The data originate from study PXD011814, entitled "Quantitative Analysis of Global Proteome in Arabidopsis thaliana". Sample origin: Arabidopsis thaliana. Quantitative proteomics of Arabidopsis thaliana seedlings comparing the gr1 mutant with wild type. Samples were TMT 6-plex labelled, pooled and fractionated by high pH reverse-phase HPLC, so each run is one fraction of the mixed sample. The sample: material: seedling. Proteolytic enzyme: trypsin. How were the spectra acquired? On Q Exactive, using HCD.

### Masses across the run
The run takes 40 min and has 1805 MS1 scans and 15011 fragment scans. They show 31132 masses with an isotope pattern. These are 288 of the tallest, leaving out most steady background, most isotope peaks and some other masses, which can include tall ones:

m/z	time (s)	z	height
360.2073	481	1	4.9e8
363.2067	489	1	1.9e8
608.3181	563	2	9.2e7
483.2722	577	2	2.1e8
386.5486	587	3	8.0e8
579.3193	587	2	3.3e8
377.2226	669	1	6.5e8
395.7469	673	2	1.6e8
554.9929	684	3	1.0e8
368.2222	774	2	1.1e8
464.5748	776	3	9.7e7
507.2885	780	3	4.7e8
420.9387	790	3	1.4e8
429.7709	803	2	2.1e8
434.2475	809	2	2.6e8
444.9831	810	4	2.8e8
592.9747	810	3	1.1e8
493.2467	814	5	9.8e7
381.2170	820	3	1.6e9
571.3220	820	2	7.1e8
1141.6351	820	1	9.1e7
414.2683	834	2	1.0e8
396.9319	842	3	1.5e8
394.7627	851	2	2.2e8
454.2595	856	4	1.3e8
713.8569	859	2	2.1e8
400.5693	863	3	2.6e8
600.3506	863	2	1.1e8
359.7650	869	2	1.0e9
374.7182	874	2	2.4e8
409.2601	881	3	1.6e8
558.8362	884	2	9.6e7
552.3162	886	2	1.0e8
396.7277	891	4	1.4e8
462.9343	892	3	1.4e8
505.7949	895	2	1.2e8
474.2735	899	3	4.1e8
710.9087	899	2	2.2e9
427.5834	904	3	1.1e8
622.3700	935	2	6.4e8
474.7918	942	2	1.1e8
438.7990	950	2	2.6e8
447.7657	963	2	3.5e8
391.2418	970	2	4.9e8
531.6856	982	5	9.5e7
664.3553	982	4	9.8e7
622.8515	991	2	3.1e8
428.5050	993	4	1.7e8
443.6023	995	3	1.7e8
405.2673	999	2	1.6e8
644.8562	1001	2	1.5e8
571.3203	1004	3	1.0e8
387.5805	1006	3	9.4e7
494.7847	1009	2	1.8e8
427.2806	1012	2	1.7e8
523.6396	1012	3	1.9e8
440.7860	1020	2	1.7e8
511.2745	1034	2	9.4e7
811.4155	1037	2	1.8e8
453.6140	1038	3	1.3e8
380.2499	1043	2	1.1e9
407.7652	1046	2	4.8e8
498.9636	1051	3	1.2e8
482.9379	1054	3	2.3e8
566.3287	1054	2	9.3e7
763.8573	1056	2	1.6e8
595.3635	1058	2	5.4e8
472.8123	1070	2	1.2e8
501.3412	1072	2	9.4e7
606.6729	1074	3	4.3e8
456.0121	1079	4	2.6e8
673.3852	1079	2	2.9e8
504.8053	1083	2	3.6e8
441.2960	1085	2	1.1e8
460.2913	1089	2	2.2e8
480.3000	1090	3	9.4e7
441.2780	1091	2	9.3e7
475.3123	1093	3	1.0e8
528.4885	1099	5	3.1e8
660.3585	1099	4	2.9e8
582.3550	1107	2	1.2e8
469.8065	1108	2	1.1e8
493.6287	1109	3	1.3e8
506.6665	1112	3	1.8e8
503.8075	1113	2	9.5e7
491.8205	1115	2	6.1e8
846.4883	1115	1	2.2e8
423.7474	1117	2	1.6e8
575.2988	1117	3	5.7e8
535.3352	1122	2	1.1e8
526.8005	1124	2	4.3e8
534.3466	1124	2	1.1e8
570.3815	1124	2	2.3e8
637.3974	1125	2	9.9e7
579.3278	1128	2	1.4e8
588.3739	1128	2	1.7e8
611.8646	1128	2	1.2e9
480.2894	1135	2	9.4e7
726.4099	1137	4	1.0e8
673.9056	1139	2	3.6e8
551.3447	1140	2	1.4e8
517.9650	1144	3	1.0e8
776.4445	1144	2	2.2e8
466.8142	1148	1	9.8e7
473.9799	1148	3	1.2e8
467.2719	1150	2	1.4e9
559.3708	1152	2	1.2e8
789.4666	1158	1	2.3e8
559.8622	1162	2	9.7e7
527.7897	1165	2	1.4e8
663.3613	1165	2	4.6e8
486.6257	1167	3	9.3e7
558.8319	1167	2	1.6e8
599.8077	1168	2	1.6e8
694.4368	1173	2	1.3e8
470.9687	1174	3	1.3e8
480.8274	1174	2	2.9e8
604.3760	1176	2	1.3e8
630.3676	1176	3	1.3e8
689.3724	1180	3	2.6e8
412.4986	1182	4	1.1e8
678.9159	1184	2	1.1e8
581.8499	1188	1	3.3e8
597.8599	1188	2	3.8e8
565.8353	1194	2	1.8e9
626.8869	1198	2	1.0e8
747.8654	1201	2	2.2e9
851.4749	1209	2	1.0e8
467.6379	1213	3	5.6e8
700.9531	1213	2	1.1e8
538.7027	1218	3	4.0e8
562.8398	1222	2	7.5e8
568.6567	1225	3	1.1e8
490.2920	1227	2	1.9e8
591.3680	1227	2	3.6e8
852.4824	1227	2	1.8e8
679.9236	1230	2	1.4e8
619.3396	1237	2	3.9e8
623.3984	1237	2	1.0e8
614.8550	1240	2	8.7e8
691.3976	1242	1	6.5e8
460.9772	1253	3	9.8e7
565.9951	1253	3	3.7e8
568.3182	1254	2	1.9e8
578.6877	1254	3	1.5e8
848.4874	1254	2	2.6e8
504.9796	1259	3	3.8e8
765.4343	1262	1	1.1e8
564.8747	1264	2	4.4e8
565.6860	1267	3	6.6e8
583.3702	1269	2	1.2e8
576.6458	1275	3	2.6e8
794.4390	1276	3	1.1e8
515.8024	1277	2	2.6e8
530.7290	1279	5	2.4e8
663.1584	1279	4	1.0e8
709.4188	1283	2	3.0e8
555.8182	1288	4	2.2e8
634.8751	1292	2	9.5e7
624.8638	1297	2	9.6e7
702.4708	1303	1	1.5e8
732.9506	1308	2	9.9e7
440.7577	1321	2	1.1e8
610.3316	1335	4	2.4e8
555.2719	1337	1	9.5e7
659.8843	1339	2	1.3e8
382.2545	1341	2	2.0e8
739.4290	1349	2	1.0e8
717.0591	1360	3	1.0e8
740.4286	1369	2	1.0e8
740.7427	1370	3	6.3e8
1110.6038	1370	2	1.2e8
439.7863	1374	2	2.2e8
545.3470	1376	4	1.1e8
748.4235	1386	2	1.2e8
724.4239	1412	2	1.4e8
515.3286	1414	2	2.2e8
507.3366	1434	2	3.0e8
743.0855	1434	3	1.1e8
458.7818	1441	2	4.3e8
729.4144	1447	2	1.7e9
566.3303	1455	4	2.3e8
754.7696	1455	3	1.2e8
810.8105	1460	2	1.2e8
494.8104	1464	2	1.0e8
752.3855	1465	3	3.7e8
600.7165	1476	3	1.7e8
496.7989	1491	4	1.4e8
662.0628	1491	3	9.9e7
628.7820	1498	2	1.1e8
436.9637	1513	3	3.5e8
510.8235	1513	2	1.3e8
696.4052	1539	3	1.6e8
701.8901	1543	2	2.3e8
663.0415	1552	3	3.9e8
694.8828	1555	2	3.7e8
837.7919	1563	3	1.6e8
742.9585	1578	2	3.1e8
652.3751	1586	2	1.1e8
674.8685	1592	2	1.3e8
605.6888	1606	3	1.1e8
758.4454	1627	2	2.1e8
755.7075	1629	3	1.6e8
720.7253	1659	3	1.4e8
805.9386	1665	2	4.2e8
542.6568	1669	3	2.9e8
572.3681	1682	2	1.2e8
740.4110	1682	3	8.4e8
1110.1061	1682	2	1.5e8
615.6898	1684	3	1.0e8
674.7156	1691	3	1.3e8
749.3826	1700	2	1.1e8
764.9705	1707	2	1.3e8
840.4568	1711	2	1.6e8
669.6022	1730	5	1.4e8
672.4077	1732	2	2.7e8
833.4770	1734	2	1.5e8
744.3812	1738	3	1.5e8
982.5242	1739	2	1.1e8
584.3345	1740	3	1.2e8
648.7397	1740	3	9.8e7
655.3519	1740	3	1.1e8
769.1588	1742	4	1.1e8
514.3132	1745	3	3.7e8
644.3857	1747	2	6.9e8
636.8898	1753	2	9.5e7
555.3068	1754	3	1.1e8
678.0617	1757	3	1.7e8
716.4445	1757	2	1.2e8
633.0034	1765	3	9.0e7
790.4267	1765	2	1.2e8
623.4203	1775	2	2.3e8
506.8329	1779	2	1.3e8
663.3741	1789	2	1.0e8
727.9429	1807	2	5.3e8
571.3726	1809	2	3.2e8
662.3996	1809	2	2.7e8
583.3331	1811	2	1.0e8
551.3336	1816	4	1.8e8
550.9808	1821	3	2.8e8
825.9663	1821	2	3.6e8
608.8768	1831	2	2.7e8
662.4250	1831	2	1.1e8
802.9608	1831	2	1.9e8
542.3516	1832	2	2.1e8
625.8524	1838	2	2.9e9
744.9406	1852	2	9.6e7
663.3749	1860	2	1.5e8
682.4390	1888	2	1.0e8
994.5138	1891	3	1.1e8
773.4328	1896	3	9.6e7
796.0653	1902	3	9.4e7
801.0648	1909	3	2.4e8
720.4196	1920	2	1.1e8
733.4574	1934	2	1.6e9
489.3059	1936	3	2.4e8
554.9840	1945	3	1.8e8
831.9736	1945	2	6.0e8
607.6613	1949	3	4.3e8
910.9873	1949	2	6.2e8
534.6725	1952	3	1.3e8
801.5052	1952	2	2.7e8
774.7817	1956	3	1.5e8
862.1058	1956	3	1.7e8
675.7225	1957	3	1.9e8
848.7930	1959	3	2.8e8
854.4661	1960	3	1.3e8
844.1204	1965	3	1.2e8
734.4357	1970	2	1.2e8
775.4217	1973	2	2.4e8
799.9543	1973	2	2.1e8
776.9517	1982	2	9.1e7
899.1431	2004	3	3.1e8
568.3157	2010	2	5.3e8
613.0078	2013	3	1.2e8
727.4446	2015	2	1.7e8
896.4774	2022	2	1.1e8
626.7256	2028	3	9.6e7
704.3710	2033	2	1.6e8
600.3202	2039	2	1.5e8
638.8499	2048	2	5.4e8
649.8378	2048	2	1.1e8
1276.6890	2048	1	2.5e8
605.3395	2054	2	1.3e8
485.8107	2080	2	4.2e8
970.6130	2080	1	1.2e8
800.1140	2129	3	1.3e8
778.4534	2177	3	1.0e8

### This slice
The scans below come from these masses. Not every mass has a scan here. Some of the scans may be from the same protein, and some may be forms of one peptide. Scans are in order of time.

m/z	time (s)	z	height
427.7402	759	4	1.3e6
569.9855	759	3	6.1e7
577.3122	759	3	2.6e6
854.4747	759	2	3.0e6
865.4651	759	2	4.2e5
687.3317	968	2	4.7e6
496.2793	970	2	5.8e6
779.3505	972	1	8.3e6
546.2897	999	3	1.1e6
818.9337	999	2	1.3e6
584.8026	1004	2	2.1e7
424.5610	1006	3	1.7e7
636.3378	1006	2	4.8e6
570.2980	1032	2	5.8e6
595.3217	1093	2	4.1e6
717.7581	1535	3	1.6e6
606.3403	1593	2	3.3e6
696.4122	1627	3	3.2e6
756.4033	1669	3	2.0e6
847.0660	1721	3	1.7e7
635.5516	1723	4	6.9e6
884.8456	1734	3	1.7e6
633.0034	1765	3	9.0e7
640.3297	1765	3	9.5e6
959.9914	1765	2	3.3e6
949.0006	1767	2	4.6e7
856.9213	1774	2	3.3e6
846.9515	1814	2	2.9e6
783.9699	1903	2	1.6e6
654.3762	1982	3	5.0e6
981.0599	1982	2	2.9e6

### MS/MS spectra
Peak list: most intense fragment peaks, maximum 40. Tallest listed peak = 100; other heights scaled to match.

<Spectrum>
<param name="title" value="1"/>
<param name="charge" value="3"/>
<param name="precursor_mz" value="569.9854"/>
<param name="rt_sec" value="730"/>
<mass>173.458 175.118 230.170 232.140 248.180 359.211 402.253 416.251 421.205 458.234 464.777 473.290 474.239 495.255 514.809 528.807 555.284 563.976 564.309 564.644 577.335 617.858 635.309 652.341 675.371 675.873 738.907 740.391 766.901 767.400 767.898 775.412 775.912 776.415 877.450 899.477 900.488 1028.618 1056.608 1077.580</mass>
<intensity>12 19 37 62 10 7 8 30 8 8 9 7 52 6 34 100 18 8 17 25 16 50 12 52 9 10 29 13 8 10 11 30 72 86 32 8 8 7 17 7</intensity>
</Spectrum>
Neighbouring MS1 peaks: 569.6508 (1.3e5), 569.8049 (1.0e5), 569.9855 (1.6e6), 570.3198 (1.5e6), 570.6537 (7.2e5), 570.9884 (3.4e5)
Ranking:
1. (tmt)-EDK(tmt)PQPPPEGR [firm]
From: L-ascorbate peroxidase 1, cytosolic (APX1, Q05431)
Peak annotations:
b5²⁺: 528.81
y2: 232.14
b2: 474.24
y6: 652.34
y9²⁺: 617.86
whole tag: 230.17
y8: 877.45
b3²⁺: 416.25
b9²⁺: 738.91
parent-NH3³⁺ iso1: 564.64
y1: 175.12
y5: 555.28
parent-NH3³⁺: 564.31
b5: 1056.61
b6²⁺: 577.34
y6-NH3: 635.31
y10²⁺ iso1: 675.87
b4²⁺: 464.78
y10²⁺: 675.37
int(PPPE): 421.21
parent-H2O³⁺: 563.98
y4: 458.23
a5: 1028.62
int(DK(tmt)): 473.29
b1: 359.21

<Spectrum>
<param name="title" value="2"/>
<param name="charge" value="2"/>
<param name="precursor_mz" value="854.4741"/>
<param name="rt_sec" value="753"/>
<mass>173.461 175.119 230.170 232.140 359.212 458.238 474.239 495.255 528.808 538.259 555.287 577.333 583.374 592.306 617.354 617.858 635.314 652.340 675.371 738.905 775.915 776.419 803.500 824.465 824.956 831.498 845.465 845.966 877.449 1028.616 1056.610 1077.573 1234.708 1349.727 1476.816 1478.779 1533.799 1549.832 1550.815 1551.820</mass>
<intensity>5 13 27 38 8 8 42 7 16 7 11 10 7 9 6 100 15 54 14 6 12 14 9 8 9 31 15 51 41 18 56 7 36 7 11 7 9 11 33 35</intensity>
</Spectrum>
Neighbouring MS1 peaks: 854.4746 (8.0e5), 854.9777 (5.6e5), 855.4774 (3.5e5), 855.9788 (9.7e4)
Same neutral mass as scan 1, in a different charge state and at about the same time. Recurring here: that scan's y1, y2, y4, y5, y6, y8, y9²⁺ and y10²⁺.
Ranking:
1. (tmt)-EDK(tmt)PQPPPEGR [firm]
From: L-ascorbate peroxidase 1, cytosolic (APX1, Q05431)
Peak annotations:
y9²⁺: 617.86
b5: 1056.61
y6: 652.34
parent-NH3²⁺: 845.97
b2: 474.24
y8: 877.45
y2: 232.14
y9: 1234.71
b3: 831.50
whole tag: 230.17
a5: 1028.62
b5²⁺: 528.81
y6-NH3: 635.31
parent-H2O²⁺: 845.47
y10²⁺: 675.37
y1: 175.12
y5: 555.29
b9: 1476.82
b6²⁺: 577.33
a3: 803.50
b1: 359.21
y4: 458.24
int(K(tmt)PQ): 583.37
y5-NH3: 538.26
y10: 1349.73
b9²⁺: 738.91

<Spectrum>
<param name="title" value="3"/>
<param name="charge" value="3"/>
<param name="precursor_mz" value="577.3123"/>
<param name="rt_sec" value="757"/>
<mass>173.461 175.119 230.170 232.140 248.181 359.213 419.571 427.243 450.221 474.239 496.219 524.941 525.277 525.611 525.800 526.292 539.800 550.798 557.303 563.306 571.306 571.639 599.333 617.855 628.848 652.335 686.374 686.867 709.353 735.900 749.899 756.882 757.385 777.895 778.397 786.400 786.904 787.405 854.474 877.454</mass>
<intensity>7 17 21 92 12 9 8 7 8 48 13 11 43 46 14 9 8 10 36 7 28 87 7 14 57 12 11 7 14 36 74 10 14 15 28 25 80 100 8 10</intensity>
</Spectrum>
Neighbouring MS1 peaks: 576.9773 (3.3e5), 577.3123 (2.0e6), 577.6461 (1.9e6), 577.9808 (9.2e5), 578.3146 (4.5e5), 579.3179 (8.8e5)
Against scan 1, the neutral mass is about 21.98 Da heavier. The peaks in common include that scan's b1, y1, y2, y6, y8 and y9²⁺. Moved by the same mass, divided by the ion's charge: scan 1's b2 to 496.22, b3²⁺ to 427.24, b5²⁺ to 539.80, b9²⁺ to 749.90, y10²⁺ to 686.37.
Ranking:
1. (tmt)-EDK(tmt)PQPPPEGR plus a sodium ion in place of a proton (+21.982 Da), site not determined [good]
From: L-ascorbate peroxidase 1, cytosolic (APX1, Q05431)
Peak annotations:
y2: 232.14
parent-NH3³⁺: 571.64
b9²⁺: 749.90
parent-H2O³⁺: 571.31
whole tag: 230.17
y1: 175.12
y9²⁺: 617.86
b2: 496.22
y6: 652.34
y10²⁺: 686.37
y8: 877.45
b1: 359.21
b5²⁺: 539.80
b3²⁺: 427.24

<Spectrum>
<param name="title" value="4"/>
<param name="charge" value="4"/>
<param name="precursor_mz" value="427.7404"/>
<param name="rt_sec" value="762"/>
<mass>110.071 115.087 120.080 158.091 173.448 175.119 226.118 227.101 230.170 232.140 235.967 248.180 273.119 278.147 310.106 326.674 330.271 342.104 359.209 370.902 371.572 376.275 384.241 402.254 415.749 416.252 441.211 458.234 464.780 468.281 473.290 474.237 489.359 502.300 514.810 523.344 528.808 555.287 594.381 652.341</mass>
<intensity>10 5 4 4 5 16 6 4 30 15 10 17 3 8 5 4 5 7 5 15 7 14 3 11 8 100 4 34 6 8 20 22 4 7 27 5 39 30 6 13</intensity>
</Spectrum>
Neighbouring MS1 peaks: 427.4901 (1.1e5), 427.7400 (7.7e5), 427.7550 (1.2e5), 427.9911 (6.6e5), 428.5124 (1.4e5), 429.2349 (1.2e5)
The same neutral mass as scan 2, at another charge and at about the same time. Shared peaks include scan 2's b1, b2, b5²⁺, y1, y2, y4, y5 and y6.
Ranking:
1. (tmt)-EDK(tmt)PQPPPEGR [firm]
From: L-ascorbate peroxidase 1, cytosolic (APX1, Q05431)
Peak annotations:
b3²⁺: 416.25
b5²⁺: 528.81
y4: 458.23
whole tag: 230.17
y5: 555.29
b2: 474.24
int(DK(tmt)): 473.29
y1: 175.12
y2: 232.14
y6: 652.34
y5²⁺: 278.15
b4²⁺: 464.78
int(PQ): 226.12
b1: 359.21
y6²⁺: 326.67
int(PE): 227.10
y4-NH3: 441.21
y1-NH3: 158.09

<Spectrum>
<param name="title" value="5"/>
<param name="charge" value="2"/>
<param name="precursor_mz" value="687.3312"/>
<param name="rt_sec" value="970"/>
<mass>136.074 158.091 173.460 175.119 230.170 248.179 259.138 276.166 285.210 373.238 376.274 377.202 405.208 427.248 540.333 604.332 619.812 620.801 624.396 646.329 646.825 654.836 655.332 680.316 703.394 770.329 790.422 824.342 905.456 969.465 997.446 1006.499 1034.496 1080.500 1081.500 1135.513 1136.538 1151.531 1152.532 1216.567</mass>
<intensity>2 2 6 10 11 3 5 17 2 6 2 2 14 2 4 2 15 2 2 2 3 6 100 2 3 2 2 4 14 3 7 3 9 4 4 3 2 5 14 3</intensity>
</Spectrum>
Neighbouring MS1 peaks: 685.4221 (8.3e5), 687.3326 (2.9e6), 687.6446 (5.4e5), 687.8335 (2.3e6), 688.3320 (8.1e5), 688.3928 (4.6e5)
Ranking:
1. (tmt)-M(ox)NLYSDETR [firm]
From: Leucine--tRNA ligase, cytoplasmic (At1g09620, F4I116)
Peak annotations:
parent-CH4SO²⁺: 655.33
y2: 276.17
b6-CH4SO: 905.46
y3: 405.21
whole tag: 230.17
y1: 175.12
b7-CH4SO: 1034.50
y8: 997.45
y2-NH3: 259.14
b3-CH4SO: 540.33
b4-CH4SO: 703.39
y1-NH3: 158.09
b2-CH4SO: 427.25
b3: 604.33
imm Y: 136.07
b5-CH4SO: 790.42
b1: 377.20
y6: 770.33

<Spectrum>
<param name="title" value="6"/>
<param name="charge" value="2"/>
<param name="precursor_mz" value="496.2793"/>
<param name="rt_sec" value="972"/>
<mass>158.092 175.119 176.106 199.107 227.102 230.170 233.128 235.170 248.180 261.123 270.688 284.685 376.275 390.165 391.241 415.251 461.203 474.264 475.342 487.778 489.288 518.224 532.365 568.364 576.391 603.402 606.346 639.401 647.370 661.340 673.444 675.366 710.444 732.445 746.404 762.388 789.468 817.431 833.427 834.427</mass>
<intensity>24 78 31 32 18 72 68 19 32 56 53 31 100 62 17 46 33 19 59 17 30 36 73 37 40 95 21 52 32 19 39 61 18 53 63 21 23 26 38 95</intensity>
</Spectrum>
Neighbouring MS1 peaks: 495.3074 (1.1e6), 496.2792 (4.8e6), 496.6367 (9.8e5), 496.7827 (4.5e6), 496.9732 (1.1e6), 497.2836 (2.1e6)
Ranking:
1. (tmt)-TTGWAAR [firm]
From: Cinnamyl alcohol dehydrogenase 5 (CAD5, O49482)
Peak annotations:
y1: 175.12
whole tag: 230.17
b5: 746.40
b4: 675.37
a4: 647.37
b3: 489.29
b6: 817.43
y1-NH3: 158.09
y6: 661.34

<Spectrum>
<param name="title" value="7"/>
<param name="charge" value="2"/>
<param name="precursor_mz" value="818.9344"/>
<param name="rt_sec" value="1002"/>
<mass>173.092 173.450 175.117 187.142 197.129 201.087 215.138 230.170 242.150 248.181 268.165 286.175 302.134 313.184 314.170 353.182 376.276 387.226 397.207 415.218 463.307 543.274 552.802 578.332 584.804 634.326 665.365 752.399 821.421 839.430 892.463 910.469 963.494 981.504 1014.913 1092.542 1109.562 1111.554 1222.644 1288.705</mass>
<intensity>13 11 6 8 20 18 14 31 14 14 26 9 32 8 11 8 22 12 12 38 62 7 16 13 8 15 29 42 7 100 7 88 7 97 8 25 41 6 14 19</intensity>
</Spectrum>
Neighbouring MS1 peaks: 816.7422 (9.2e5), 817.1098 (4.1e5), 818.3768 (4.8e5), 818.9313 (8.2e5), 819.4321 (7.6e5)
Ranking:
1. ITAELQAASSSDSK(tmt) [firm]
From: Beta carbonic anhydrase 2, chloroplastic (BCA2, P42737)
Peak annotations:
y6: 839.43
y8: 981.50
y7: 910.47
y2: 463.31
y5: 752.40
y9: 1109.56
b4: 415.22
int(TAE): 302.13
whole tag: 230.17
y4: 665.37
b3-H2O: 268.17
y9-NH3: 1092.54
y1: 376.28
b2-H2O: 197.13
int(AE): 201.09
b2: 215.14
y10: 1222.64
int(LQ): 242.15
int(TA): 173.09
y3: 578.33
a4: 387.23
b4-H2O: 397.21
int(AEL): 314.17
b3: 286.18
a2: 187.14
int(LQA): 313.18
y7-H2O: 892.46
y6-H2O: 821.42
y8-H2O: 963.49

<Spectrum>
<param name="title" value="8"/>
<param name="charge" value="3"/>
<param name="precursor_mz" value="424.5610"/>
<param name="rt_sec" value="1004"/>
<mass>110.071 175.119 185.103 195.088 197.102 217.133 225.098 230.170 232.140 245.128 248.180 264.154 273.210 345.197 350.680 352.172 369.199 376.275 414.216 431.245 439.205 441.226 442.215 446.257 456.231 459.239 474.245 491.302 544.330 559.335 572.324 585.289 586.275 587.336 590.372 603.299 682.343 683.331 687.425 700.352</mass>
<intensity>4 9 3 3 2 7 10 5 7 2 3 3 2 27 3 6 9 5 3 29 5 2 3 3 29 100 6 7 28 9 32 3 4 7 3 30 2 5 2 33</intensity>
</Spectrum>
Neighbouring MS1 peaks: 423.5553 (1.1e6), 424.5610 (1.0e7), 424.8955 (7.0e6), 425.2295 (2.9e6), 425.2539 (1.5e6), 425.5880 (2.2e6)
Ranking:
1. (tmt)-DNIPFSHGR [firm]
From: Lectin-like protein At1g53070 (At1g53070, Q9LNN2)
Peak annotations:
b2: 459.24
y6: 700.35
b3: 572.32
y5: 603.30
y4: 456.23
a2: 431.25
a3: 544.33
b1: 345.20
int(SH): 225.10
y3: 369.20
y1: 175.12
int(PF-CO): 217.13
y2: 232.14
y3-NH3: 352.17
y4-NH3: 439.21
whole tag: 230.17
y6-NH3: 683.33
imm H: 110.07
y5-NH3: 586.28
int(HG): 195.09
y3²⁺: 185.10
y6²⁺: 350.68
b2-NH3: 442.22
y5-H2O: 585.29
b2-H2O: 441.23
y6-H2O: 682.34
int(SH-CO): 197.10
int(PF): 245.13

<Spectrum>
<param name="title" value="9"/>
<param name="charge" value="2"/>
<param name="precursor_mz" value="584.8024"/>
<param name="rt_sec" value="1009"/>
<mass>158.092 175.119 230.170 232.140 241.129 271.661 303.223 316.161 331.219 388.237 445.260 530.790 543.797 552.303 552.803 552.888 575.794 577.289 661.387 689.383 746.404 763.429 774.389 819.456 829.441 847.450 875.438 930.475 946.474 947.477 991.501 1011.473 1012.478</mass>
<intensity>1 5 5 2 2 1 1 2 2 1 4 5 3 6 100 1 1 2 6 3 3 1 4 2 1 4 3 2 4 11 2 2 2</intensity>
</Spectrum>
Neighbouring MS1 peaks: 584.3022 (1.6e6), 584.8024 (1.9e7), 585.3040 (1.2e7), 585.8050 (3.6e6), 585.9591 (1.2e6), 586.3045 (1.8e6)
Ranking:
1. (tmt)-TGGPFGTM(ox)R [good]
From: L-ascorbate peroxidase 1, cytosolic (APX1, Q05431)
Peak annotations:
parent-CH4SO²⁺: 552.80
a5: 661.39
y1: 175.12
whole tag: 230.17
y8-CH4SO: 774.39
b3: 445.26
b7: 847.45
b6: 746.40
b5: 689.38
a7: 819.46
b1: 331.22
b7-H2O: 829.44
a1: 303.22
y1-NH3: 158.09
parent-H2O²⁺: 575.79
b2: 388.24

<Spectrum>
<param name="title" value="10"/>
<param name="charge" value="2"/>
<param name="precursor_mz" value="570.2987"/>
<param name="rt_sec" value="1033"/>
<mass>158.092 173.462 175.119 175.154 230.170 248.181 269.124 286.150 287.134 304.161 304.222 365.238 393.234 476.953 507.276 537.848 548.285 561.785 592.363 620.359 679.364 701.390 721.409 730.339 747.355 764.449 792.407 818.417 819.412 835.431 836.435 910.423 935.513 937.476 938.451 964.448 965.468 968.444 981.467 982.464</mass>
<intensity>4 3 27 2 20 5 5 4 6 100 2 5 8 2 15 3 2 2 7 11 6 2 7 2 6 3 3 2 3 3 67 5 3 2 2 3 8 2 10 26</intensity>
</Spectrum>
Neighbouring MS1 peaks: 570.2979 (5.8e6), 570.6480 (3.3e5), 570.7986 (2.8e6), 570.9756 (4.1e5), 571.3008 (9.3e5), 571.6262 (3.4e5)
Ranking:
1. (tmt)-YNITDER [firm]
From: Prostaglandin E synthase 2 (C24_LOCUS24223, A0A5S9YBA4)
Peak annotations:
y2: 304.16
b5: 836.44
y1: 175.12
whole tag: 230.17
b2: 507.28
b3: 620.36
b1: 393.23
b6: 965.47
a3: 592.36
b4: 721.41
y2-NH3: 287.13
y6: 747.36
a1: 365.24
y1-NH3: 158.09
y2-H2O: 286.15
b5-NH3: 819.41
a6: 937.48
parent-NH3²⁺: 561.79
b5-H2O: 818.42
y6-NH3: 730.34

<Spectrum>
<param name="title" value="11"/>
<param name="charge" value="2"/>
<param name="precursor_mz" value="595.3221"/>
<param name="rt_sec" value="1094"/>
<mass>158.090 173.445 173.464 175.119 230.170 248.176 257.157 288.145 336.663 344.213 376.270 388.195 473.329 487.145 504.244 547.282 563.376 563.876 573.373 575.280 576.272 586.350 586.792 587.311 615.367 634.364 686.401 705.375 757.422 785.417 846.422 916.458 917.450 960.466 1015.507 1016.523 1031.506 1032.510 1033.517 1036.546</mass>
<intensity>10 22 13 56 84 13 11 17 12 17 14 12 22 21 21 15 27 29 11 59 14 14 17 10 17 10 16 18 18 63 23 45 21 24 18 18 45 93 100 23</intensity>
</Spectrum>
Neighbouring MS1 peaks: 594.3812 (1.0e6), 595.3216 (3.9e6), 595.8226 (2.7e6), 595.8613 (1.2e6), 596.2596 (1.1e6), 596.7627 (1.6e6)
Ranking:
1. (tmt)-NC(cam)APIMVR [firm]
From: L-ascorbate peroxidase 1, cytosolic (APX1, Q05431)
Peak annotations:
whole tag: 230.17
b5: 785.42
b3: 575.28
y1: 175.12
b6: 916.46
b2: 504.24
a5: 757.42
y5: 615.37
b1: 344.21
y6: 686.40
a3: 547.28
y1-NH3: 158.09

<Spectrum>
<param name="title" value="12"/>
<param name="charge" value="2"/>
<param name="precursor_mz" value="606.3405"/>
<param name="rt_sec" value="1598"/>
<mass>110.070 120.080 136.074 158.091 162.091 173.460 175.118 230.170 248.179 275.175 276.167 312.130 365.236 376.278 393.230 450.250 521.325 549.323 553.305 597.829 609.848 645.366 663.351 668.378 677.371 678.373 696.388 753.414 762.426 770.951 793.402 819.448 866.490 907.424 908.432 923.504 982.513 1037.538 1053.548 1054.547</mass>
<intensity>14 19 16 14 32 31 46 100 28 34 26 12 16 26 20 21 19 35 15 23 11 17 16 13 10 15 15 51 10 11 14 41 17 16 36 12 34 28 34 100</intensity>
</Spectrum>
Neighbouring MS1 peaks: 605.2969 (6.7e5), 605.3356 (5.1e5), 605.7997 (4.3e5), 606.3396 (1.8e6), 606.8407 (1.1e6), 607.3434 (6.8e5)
Ranking:
1. (tmt)-YGVFGLGNR [firm]
From: NADPH--cytochrome P450 reductase 2 (ATR2, Q9SUM3)
Peak annotations:
whole tag: 230.17
b5: 753.41
y1: 175.12
y8: 819.45
b3: 549.32
b8: 1037.54
parent-NH3²⁺: 597.83
b2: 450.25
b1: 393.23
a3: 521.33
imm F: 120.08
b6: 866.49
y6: 663.35
imm Y: 136.07
a1: 365.24
b4: 696.39
b4-H2O: 678.37
y1-NH3: 158.09
b7: 923.50
y7: 762.43

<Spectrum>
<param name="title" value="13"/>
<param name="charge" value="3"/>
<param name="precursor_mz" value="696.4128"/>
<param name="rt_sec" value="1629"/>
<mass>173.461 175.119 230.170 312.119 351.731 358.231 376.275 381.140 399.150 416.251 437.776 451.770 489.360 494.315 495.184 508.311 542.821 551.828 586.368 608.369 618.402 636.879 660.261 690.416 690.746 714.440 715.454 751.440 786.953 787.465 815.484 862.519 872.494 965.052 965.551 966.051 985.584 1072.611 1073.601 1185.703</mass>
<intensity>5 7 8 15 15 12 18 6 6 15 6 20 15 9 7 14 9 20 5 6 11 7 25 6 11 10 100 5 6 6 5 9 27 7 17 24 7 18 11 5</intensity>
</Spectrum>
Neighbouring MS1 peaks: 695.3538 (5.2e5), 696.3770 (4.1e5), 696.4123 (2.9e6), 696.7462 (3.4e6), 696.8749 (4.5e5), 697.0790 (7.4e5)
Ranking:
1. (tmt)-K(tmt)DEAISIGTQALNLR [firm]
From: Leucine--tRNA ligase, cytoplasmic (At1g09620, F4I116)
Peak annotations:
y8: 872.49
b6²⁺: 551.83
b4²⁺: 451.77
y10: 1072.61
b2²⁺: 351.73
b3²⁺: 416.25
b5²⁺: 508.31
parent-NH3³⁺: 690.75
b6-H2O²⁺: 542.82
whole tag: 230.17
y9: 985.58
b8²⁺: 636.88
y1: 175.12
b7²⁺: 608.37
parent-H2O³⁺: 690.42
b11²⁺: 786.95
y5: 586.37
y7: 815.48
b10²⁺: 751.44
y11: 1185.70

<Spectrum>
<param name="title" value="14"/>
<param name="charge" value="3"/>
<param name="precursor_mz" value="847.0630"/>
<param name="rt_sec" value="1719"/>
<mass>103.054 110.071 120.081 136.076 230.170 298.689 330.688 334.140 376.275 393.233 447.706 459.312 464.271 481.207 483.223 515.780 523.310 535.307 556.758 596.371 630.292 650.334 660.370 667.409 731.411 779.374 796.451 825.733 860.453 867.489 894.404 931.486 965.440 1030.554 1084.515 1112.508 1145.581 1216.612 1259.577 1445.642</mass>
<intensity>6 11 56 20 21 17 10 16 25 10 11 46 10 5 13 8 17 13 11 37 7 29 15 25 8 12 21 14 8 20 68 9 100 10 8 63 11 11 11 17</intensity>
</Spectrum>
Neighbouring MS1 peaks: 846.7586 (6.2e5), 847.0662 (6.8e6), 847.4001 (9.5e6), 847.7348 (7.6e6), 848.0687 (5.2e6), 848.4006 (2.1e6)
Ranking:
1. (tmt)-YAADEDAFFADYAEAHM(ox)K(tmt) [firm]
From: L-ascorbate peroxidase 1, cytosolic (APX1, Q05431)
Peak annotations:
b7: 965.44
b6: 894.40
b8: 1112.51
imm F: 120.08
y2-CH4SO: 459.31
y3-CH4SO: 596.37
b4: 650.33
y1: 376.28
y4-CH4SO: 667.41
whole tag: 230.17
y5-CH4SO: 796.45
y6-CH4SO: 867.49
imm Y: 136.08
y3-CH4SO²⁺: 298.69
y2: 523.31
b11: 1445.64
int(DAF): 334.14
y3: 660.37
parent-CH4SO³⁺: 825.73
b3: 535.31
b5: 779.37
y9-CH4SO: 1216.61
b9: 1259.58
imm H: 110.07
y8-CH4SO: 1145.58
b1: 393.23
b2: 464.27
y3²⁺: 330.69
y7-CH4SO: 1030.55
y6: 931.49
a8: 1084.52
y4: 731.41
y5: 860.45
int(DAFF): 481.21

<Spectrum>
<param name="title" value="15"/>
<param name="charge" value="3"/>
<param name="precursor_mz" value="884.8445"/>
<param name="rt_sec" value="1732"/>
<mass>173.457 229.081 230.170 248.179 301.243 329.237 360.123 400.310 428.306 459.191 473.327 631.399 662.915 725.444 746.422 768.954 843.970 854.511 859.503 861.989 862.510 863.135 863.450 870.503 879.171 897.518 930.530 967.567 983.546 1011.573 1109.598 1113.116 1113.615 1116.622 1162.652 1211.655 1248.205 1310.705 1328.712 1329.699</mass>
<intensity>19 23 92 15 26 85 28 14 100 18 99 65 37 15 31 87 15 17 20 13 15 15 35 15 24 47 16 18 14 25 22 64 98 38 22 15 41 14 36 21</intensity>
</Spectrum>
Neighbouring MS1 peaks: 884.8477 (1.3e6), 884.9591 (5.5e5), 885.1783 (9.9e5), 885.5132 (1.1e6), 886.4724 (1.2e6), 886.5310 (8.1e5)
Ranking:
1. (tmt)-VVPAEIEK(tmt)PDWAIDGTPK(tmt) [firm]
From: Methionine aminopeptidase 1A (MAP1A, Q9SLN5)
Peak annotations:
b2: 428.31
y2: 473.33
y16²⁺ iso1: 1113.62
whole tag: 230.17
b10²⁺: 768.95
b1: 329.24
y4: 631.40
y16²⁺: 1113.12
b12²⁺: 897.52
y8: 1116.62
b8²⁺: 662.92
y10: 1328.71
y5: 746.42
a1: 301.24
b14²⁺: 1011.57
parent-NH3³⁺: 879.17
y17²⁺: 1162.65
y6: 859.50
b7: 967.57
y7: 930.53
b5: 725.44
y10-H2O: 1310.71
a2: 400.31
b11²⁺: 861.99

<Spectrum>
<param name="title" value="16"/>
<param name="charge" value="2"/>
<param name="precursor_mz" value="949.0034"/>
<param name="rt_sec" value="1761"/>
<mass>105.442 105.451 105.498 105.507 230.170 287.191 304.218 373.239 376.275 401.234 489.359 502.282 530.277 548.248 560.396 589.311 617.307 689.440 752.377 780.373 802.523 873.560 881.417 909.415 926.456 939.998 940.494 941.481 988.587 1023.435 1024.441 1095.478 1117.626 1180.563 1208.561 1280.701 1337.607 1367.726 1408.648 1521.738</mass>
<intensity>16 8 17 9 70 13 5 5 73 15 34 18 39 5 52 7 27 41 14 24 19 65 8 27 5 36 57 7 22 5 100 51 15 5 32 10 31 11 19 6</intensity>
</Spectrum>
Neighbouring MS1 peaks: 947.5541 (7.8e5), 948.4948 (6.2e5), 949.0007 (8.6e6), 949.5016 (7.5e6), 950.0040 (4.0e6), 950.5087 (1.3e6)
Ranking:
1. (tmt)-GNESYEDAIEALK(tmt) [firm]
From: Beta carbonic anhydrase 2, chloroplastic (BCA2, P42737)
Peak annotations:
b7: 1024.44
y1: 376.28
whole tag: 230.17
y6: 873.56
parent-NH3²⁺: 940.49
y3: 560.40
b8: 1095.48
y4: 689.44
b3: 530.28
parent-H2O²⁺: 940.00
y2: 489.36
b9: 1208.56
b10: 1337.61
b4: 617.31
b6: 909.42
b5: 780.37
y7: 988.59
y5: 802.52
b11: 1408.65
a3: 502.28
b2: 401.23
y8: 1117.63
a5: 752.38
b1: 287.19
y10: 1367.73
y9: 1280.70
a6: 881.42
a4: 589.31
b12: 1521.74
a2: 373.24
a9: 1180.56

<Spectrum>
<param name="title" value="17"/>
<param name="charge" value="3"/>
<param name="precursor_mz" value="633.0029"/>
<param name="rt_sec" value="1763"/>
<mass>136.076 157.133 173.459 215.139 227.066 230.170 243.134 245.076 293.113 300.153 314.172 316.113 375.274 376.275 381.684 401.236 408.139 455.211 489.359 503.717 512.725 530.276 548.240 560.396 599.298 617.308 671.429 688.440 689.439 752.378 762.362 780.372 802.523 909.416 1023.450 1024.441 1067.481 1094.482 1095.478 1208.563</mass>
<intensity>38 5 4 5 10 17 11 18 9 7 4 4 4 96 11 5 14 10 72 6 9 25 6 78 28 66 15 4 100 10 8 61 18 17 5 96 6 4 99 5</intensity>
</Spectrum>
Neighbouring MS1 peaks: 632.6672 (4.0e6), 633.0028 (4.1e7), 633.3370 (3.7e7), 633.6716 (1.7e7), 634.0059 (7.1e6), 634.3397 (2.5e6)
The same neutral mass as scan 16, in a different charge state and at about the same time. Recurring here: scan 16's b7, b8, b9, y1, y2, y3, y4 and y5.
Ranking:
1. (tmt)-GNESYEDAIEALK(tmt) [firm]
From: Beta carbonic anhydrase 2, chloroplastic (BCA2, P42737)
Peak annotations:
y4: 689.44
b8: 1095.48
y1: 376.28
b7: 1024.44
y3: 560.40
y2: 489.36
b4: 617.31
b5: 780.37
imm Y: 136.08
b4-H2O: 599.30
b3: 530.28
y5: 802.52
int(ED): 245.08
b6: 909.42
whole tag: 230.17
y4-H2O: 671.43
int(YED): 408.14
int(IE): 243.13
int(ED-H2O): 227.07
a5: 752.38
int(YE): 293.11
b5-H2O: 762.36
int(DAI): 300.15
a8: 1067.48
b9: 1208.56
b2: 401.24
int(IE-CO): 215.14
int(EDA): 316.11
int(AIE): 314.17

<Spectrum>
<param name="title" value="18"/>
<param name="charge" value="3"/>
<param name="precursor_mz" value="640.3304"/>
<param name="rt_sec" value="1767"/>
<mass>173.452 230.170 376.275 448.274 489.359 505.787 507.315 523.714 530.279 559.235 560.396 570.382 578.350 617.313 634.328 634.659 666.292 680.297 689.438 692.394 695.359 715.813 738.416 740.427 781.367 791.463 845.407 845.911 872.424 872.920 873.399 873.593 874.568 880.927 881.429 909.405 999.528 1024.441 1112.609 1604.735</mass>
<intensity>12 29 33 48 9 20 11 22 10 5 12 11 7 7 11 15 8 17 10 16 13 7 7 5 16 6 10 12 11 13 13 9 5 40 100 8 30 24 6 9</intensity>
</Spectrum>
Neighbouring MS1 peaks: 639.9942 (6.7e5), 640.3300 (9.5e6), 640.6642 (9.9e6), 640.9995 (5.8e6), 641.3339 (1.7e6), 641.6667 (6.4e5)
Ranking: unassigned

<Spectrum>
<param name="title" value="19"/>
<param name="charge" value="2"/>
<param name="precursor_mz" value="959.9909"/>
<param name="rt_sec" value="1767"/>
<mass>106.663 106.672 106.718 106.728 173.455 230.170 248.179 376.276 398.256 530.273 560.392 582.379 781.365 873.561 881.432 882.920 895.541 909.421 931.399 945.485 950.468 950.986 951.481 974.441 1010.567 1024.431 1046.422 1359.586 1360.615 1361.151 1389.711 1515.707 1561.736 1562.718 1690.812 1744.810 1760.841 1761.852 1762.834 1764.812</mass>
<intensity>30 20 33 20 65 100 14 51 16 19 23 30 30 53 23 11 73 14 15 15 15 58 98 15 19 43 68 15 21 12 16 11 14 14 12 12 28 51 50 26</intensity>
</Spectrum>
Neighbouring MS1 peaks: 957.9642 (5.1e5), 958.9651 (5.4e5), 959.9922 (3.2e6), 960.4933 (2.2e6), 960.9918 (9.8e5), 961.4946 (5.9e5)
Ranking:
1. (tmt)-GNESYEDAIEALK(tmt) with a sodium ion in place of a proton (+21.982 Da); the site is not settled [tentative]
From: Beta carbonic anhydrase 2, chloroplastic (BCA2, P42737), if the peptide is right
Peak annotations:
whole tag: 230.17
parent-NH3²⁺: 951.48
y6: 895.54
parent-H2O²⁺: 950.99
y1: 376.28
b7: 1024.43
y3: 560.39
b3: 530.27
y7: 1010.57
y10: 1389.71
b10: 1359.59
b6: 909.42

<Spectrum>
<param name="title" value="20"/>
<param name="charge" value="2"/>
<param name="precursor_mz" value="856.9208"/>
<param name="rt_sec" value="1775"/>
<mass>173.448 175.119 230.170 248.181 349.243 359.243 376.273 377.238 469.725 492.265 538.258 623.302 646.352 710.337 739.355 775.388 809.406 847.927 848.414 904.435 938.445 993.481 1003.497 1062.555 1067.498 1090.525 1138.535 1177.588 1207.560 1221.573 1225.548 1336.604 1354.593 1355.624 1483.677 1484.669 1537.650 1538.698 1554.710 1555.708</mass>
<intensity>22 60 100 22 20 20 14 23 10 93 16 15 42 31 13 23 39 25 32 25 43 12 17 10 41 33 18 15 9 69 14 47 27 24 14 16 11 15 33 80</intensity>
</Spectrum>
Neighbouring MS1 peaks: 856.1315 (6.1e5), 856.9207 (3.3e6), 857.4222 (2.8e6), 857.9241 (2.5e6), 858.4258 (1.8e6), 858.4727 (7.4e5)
Ranking:
1. (tmt)-FDMSVEEASELAR [firm]
From: Proteasome subunit beta type-5-B (PBE2, Q9LIP2)
Peak annotations:
whole tag: 230.17
b2: 492.27
y11: 1221.57
y1: 175.12
y12: 1336.60
b6: 938.45
y6: 646.35
b7: 1067.50
b5: 809.41
y10: 1090.53
parent-NH3²⁺: 848.41
b4: 710.34
b10: 1354.59
parent-H2O²⁺: 847.93
y8: 904.44
b1: 377.24
y7: 775.39
a1: 349.24
y3: 359.24
b8: 1138.54
y9: 1003.50
b3: 623.30
b12: 1538.70
b9: 1225.55
b9-H2O: 1207.56

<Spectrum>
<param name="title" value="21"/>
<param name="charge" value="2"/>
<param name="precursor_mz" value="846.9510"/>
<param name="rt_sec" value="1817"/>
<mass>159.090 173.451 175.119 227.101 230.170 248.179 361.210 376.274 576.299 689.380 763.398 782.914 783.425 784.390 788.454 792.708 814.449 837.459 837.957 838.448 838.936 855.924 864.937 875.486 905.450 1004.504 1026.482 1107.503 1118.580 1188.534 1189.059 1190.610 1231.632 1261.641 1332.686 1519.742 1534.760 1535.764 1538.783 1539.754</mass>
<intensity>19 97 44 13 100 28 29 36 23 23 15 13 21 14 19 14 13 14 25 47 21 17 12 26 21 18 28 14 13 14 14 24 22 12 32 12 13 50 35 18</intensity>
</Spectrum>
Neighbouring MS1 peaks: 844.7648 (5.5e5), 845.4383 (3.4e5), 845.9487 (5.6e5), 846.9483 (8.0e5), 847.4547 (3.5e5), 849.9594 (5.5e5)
Ranking:
1. (tmt)-MTNLVSWEAVSAR [firm]
From: Superoxide dismutase [Fe] 1, chloroplastic (FSD1, P21276)
Peak annotations:
whole tag: 230.17
parent-NH3²⁺: 838.45
y1: 175.12
y12: 1332.69
b1: 361.21
b6: 875.49
parent-H2O²⁺: 837.96
b8: 1190.61
b4: 689.38
b3: 576.30
y11: 1231.63
y8: 905.45
b5: 788.45
imm W: 159.09
y9: 1004.50
b9: 1261.64

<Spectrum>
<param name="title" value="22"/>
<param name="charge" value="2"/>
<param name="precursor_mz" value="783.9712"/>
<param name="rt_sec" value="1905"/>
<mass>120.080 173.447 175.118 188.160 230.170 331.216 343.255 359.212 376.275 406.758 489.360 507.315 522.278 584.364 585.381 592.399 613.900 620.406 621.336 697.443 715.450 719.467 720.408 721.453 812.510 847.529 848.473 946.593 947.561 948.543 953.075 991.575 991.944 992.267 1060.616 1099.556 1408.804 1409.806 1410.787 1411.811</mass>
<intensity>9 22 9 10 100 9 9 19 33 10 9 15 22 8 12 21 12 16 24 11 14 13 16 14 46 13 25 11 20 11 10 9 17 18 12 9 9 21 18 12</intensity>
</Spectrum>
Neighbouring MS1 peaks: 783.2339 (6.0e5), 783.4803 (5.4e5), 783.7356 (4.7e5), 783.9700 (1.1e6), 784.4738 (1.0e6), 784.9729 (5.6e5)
Ranking:
1. (tmt)-EYVVQVLMK(tmt) [firm]
From: ATP-dependent Clp protease adapter protein CLPS1, chloroplastic (CPLS1, Q9SX29)
Peak annotations:
whole tag: 230.17
y1: 376.28
b5: 848.47
b3: 621.34
b2: 522.28
b1: 359.21
y3: 620.41
b4: 720.41
y2: 507.32
y5: 847.53
y4: 719.47
b7: 1060.62
y6: 946.59
a1: 331.22

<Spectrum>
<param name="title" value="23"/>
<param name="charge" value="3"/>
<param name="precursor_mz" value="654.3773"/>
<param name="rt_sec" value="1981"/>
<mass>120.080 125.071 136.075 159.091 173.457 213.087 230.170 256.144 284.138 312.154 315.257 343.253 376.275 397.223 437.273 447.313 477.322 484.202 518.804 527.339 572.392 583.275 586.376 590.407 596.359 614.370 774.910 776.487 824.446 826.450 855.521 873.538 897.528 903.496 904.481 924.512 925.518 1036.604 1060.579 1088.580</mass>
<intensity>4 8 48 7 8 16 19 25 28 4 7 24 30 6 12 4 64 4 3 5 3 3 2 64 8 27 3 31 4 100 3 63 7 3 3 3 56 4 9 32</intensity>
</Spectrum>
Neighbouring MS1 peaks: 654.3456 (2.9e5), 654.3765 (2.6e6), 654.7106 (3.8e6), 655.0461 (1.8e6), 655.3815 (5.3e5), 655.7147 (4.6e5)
Ranking:
1. (tmt)-LPSSPDVYPWLTK(tmt) [firm]
From: Methionine aminopeptidase 1A (MAP1A, Q9SLN5)
Peak annotations:
b6: 826.45
y3: 590.41
y2: 477.32
y5: 873.54
b7: 925.52
imm Y: 136.08
b8: 1088.58
y4: 776.49
y1: 376.28
int(PW): 284.14
b4: 614.37
int(PW-CO): 256.14
b1: 343.25
whole tag: 230.17
int(PD): 213.09
y5²⁺: 437.27
a8: 1060.58
b4-H2O: 596.36
a7: 897.53
imm W: 159.09
a1: 315.26
int(PWL): 397.22
b3: 527.34
int(PDV): 312.15
int(PSSPD): 484.20
y6: 1036.60
y3-H2O: 572.39
y6²⁺: 518.80
int(PSSPDV): 583.28
y5-H2O: 855.52
a4: 586.38

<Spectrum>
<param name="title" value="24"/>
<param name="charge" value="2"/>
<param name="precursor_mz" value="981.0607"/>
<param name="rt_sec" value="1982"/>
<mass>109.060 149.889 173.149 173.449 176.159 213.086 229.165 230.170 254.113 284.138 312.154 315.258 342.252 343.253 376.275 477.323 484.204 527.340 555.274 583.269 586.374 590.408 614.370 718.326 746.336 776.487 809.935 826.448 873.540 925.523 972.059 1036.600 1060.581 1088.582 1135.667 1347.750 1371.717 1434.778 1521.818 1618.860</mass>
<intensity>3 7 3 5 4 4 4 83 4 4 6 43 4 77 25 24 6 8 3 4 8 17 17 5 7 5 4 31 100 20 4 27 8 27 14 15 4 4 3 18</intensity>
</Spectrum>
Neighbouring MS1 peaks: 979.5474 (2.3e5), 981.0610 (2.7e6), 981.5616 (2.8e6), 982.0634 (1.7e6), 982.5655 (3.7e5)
Same neutral mass as scan 23, at another charge and at about the same time. Shared peaks include that scan's b7, b8, y1, y2, y3, y4, y5 and y6.
Ranking:
1. (tmt)-LPSSPDVYPWLTK(tmt) [firm]
From: Methionine aminopeptidase 1A (MAP1A, Q9SLN5)
Peak annotations:
y5: 873.54
whole tag: 230.17
b1: 343.25
a1: 315.26
b6: 826.45
y6: 1036.60
b8: 1088.58
y1: 376.28
y2: 477.32
b7: 925.52
y12: 1618.86
b4: 614.37
y3: 590.41
y9: 1347.75
y7: 1135.67
a4: 586.37
b3: 527.34
a8: 1060.58
int(PDV): 312.15
int(PSSPD): 484.20
y4: 776.49
y12²⁺: 809.94
b10: 1371.72
parent-H2O²⁺: 972.06
int(PSSPDV): 583.27
int(PW): 284.14
y10: 1434.78
int(PD): 213.09
y11: 1521.82

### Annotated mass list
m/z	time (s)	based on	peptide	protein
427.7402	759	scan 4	(tmt)-EDK(tmt)PQPPPEGR	APX1
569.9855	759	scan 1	(tmt)-EDK(tmt)PQPPPEGR	APX1
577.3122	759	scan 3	(tmt)-EDK(tmt)PQPPPEGR with a sodium ion in place of a proton (+21.982 Da); the site is not settled	APX1
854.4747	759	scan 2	(tmt)-EDK(tmt)PQPPPEGR	APX1
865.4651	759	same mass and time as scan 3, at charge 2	(tmt)-EDK(tmt)PQPPPEGR with a sodium ion in place of a proton (+21.982 Da); the site is not settled	APX1
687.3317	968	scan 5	(tmt)-M(ox)NLYSDETR	At1g09620
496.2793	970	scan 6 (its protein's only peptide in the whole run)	(tmt)-TTGWAAR	CAD5 (rests on one peptide)
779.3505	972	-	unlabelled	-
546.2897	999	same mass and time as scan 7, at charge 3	ITAELQAASSSDSK(tmt)	BCA2
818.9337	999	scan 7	ITAELQAASSSDSK(tmt)	BCA2
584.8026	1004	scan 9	(tmt)-TGGPFGTM(ox)R	APX1
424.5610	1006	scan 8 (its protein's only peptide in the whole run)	(tmt)-DNIPFSHGR	At1g53070 (rests on one peptide)
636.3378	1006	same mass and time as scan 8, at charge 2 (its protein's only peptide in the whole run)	(tmt)-DNIPFSHGR	At1g53070 (rests on one peptide)
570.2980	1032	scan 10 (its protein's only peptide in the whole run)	(tmt)-YNITDER	Prostaglandin E synthase 2 (A0A5S9YBA4) (rests on one peptide)
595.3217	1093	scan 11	(tmt)-NC(cam)APIMVR	APX1
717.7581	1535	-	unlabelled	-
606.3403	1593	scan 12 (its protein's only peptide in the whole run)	(tmt)-YGVFGLGNR	ATR2 (rests on one peptide)
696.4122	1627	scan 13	(tmt)-K(tmt)DEAISIGTQALNLR	At1g09620
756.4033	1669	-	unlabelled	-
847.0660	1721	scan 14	(tmt)-YAADEDAFFADYAEAHM(ox)K(tmt)	APX1
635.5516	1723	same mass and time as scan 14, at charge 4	(tmt)-YAADEDAFFADYAEAHM(ox)K(tmt)	APX1
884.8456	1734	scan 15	(tmt)-VVPAEIEK(tmt)PDWAIDGTPK(tmt)	MAP1A
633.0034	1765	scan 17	(tmt)-GNESYEDAIEALK(tmt)	BCA2
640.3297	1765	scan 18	unlabelled	-
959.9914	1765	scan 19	(tmt)-GNESYEDAIEALK(tmt), carrying a sodium ion in place of a proton (+21.982 Da) at an undetermined site (only a guess)	BCA2, if the peptide is right
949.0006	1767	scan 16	(tmt)-GNESYEDAIEALK(tmt)	BCA2
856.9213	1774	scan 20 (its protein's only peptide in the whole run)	(tmt)-FDMSVEEASELAR	PBE2 (rests on one peptide)
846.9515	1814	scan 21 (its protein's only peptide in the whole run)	(tmt)-MTNLVSWEAVSAR	FSD1 (rests on one peptide)
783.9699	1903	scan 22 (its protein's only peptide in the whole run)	(tmt)-EYVVQVLMK(tmt)	CPLS1 (rests on one peptide)
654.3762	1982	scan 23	(tmt)-LPSSPDVYPWLTK(tmt)	MAP1A
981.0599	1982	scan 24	(tmt)-LPSSPDVYPWLTK(tmt)	MAP1A

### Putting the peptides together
- Scans 1, 2, 3, 4, 9, 11 and 14: 4 peptides of L-ascorbate peroxidase 1, cytosolic (APX1, Q05431). These scans cover residues 31-38, 53-61, 120-130 and 224-241 of its 250 residues.
- Scans 5 and 13: 2 peptides of Leucine--tRNA ligase, cytoplasmic (At1g09620, F4I116). These scans cover residues 553-561 and 1007-1021 of its 1091 residues.
- Scans 7, 16 and 17: 2 peptides of Beta carbonic anhydrase 2, chloroplastic (BCA2, P42737). These scans cover residues 74-86 and 106-119 of its 331 residues. Scan 19 may belong here too.
- Scans 15, 23 and 24: 2 peptides of Methionine aminopeptidase 1A (MAP1A, Q9SLN5). These scans cover residues 111-128 and 386-398 of its 398 residues.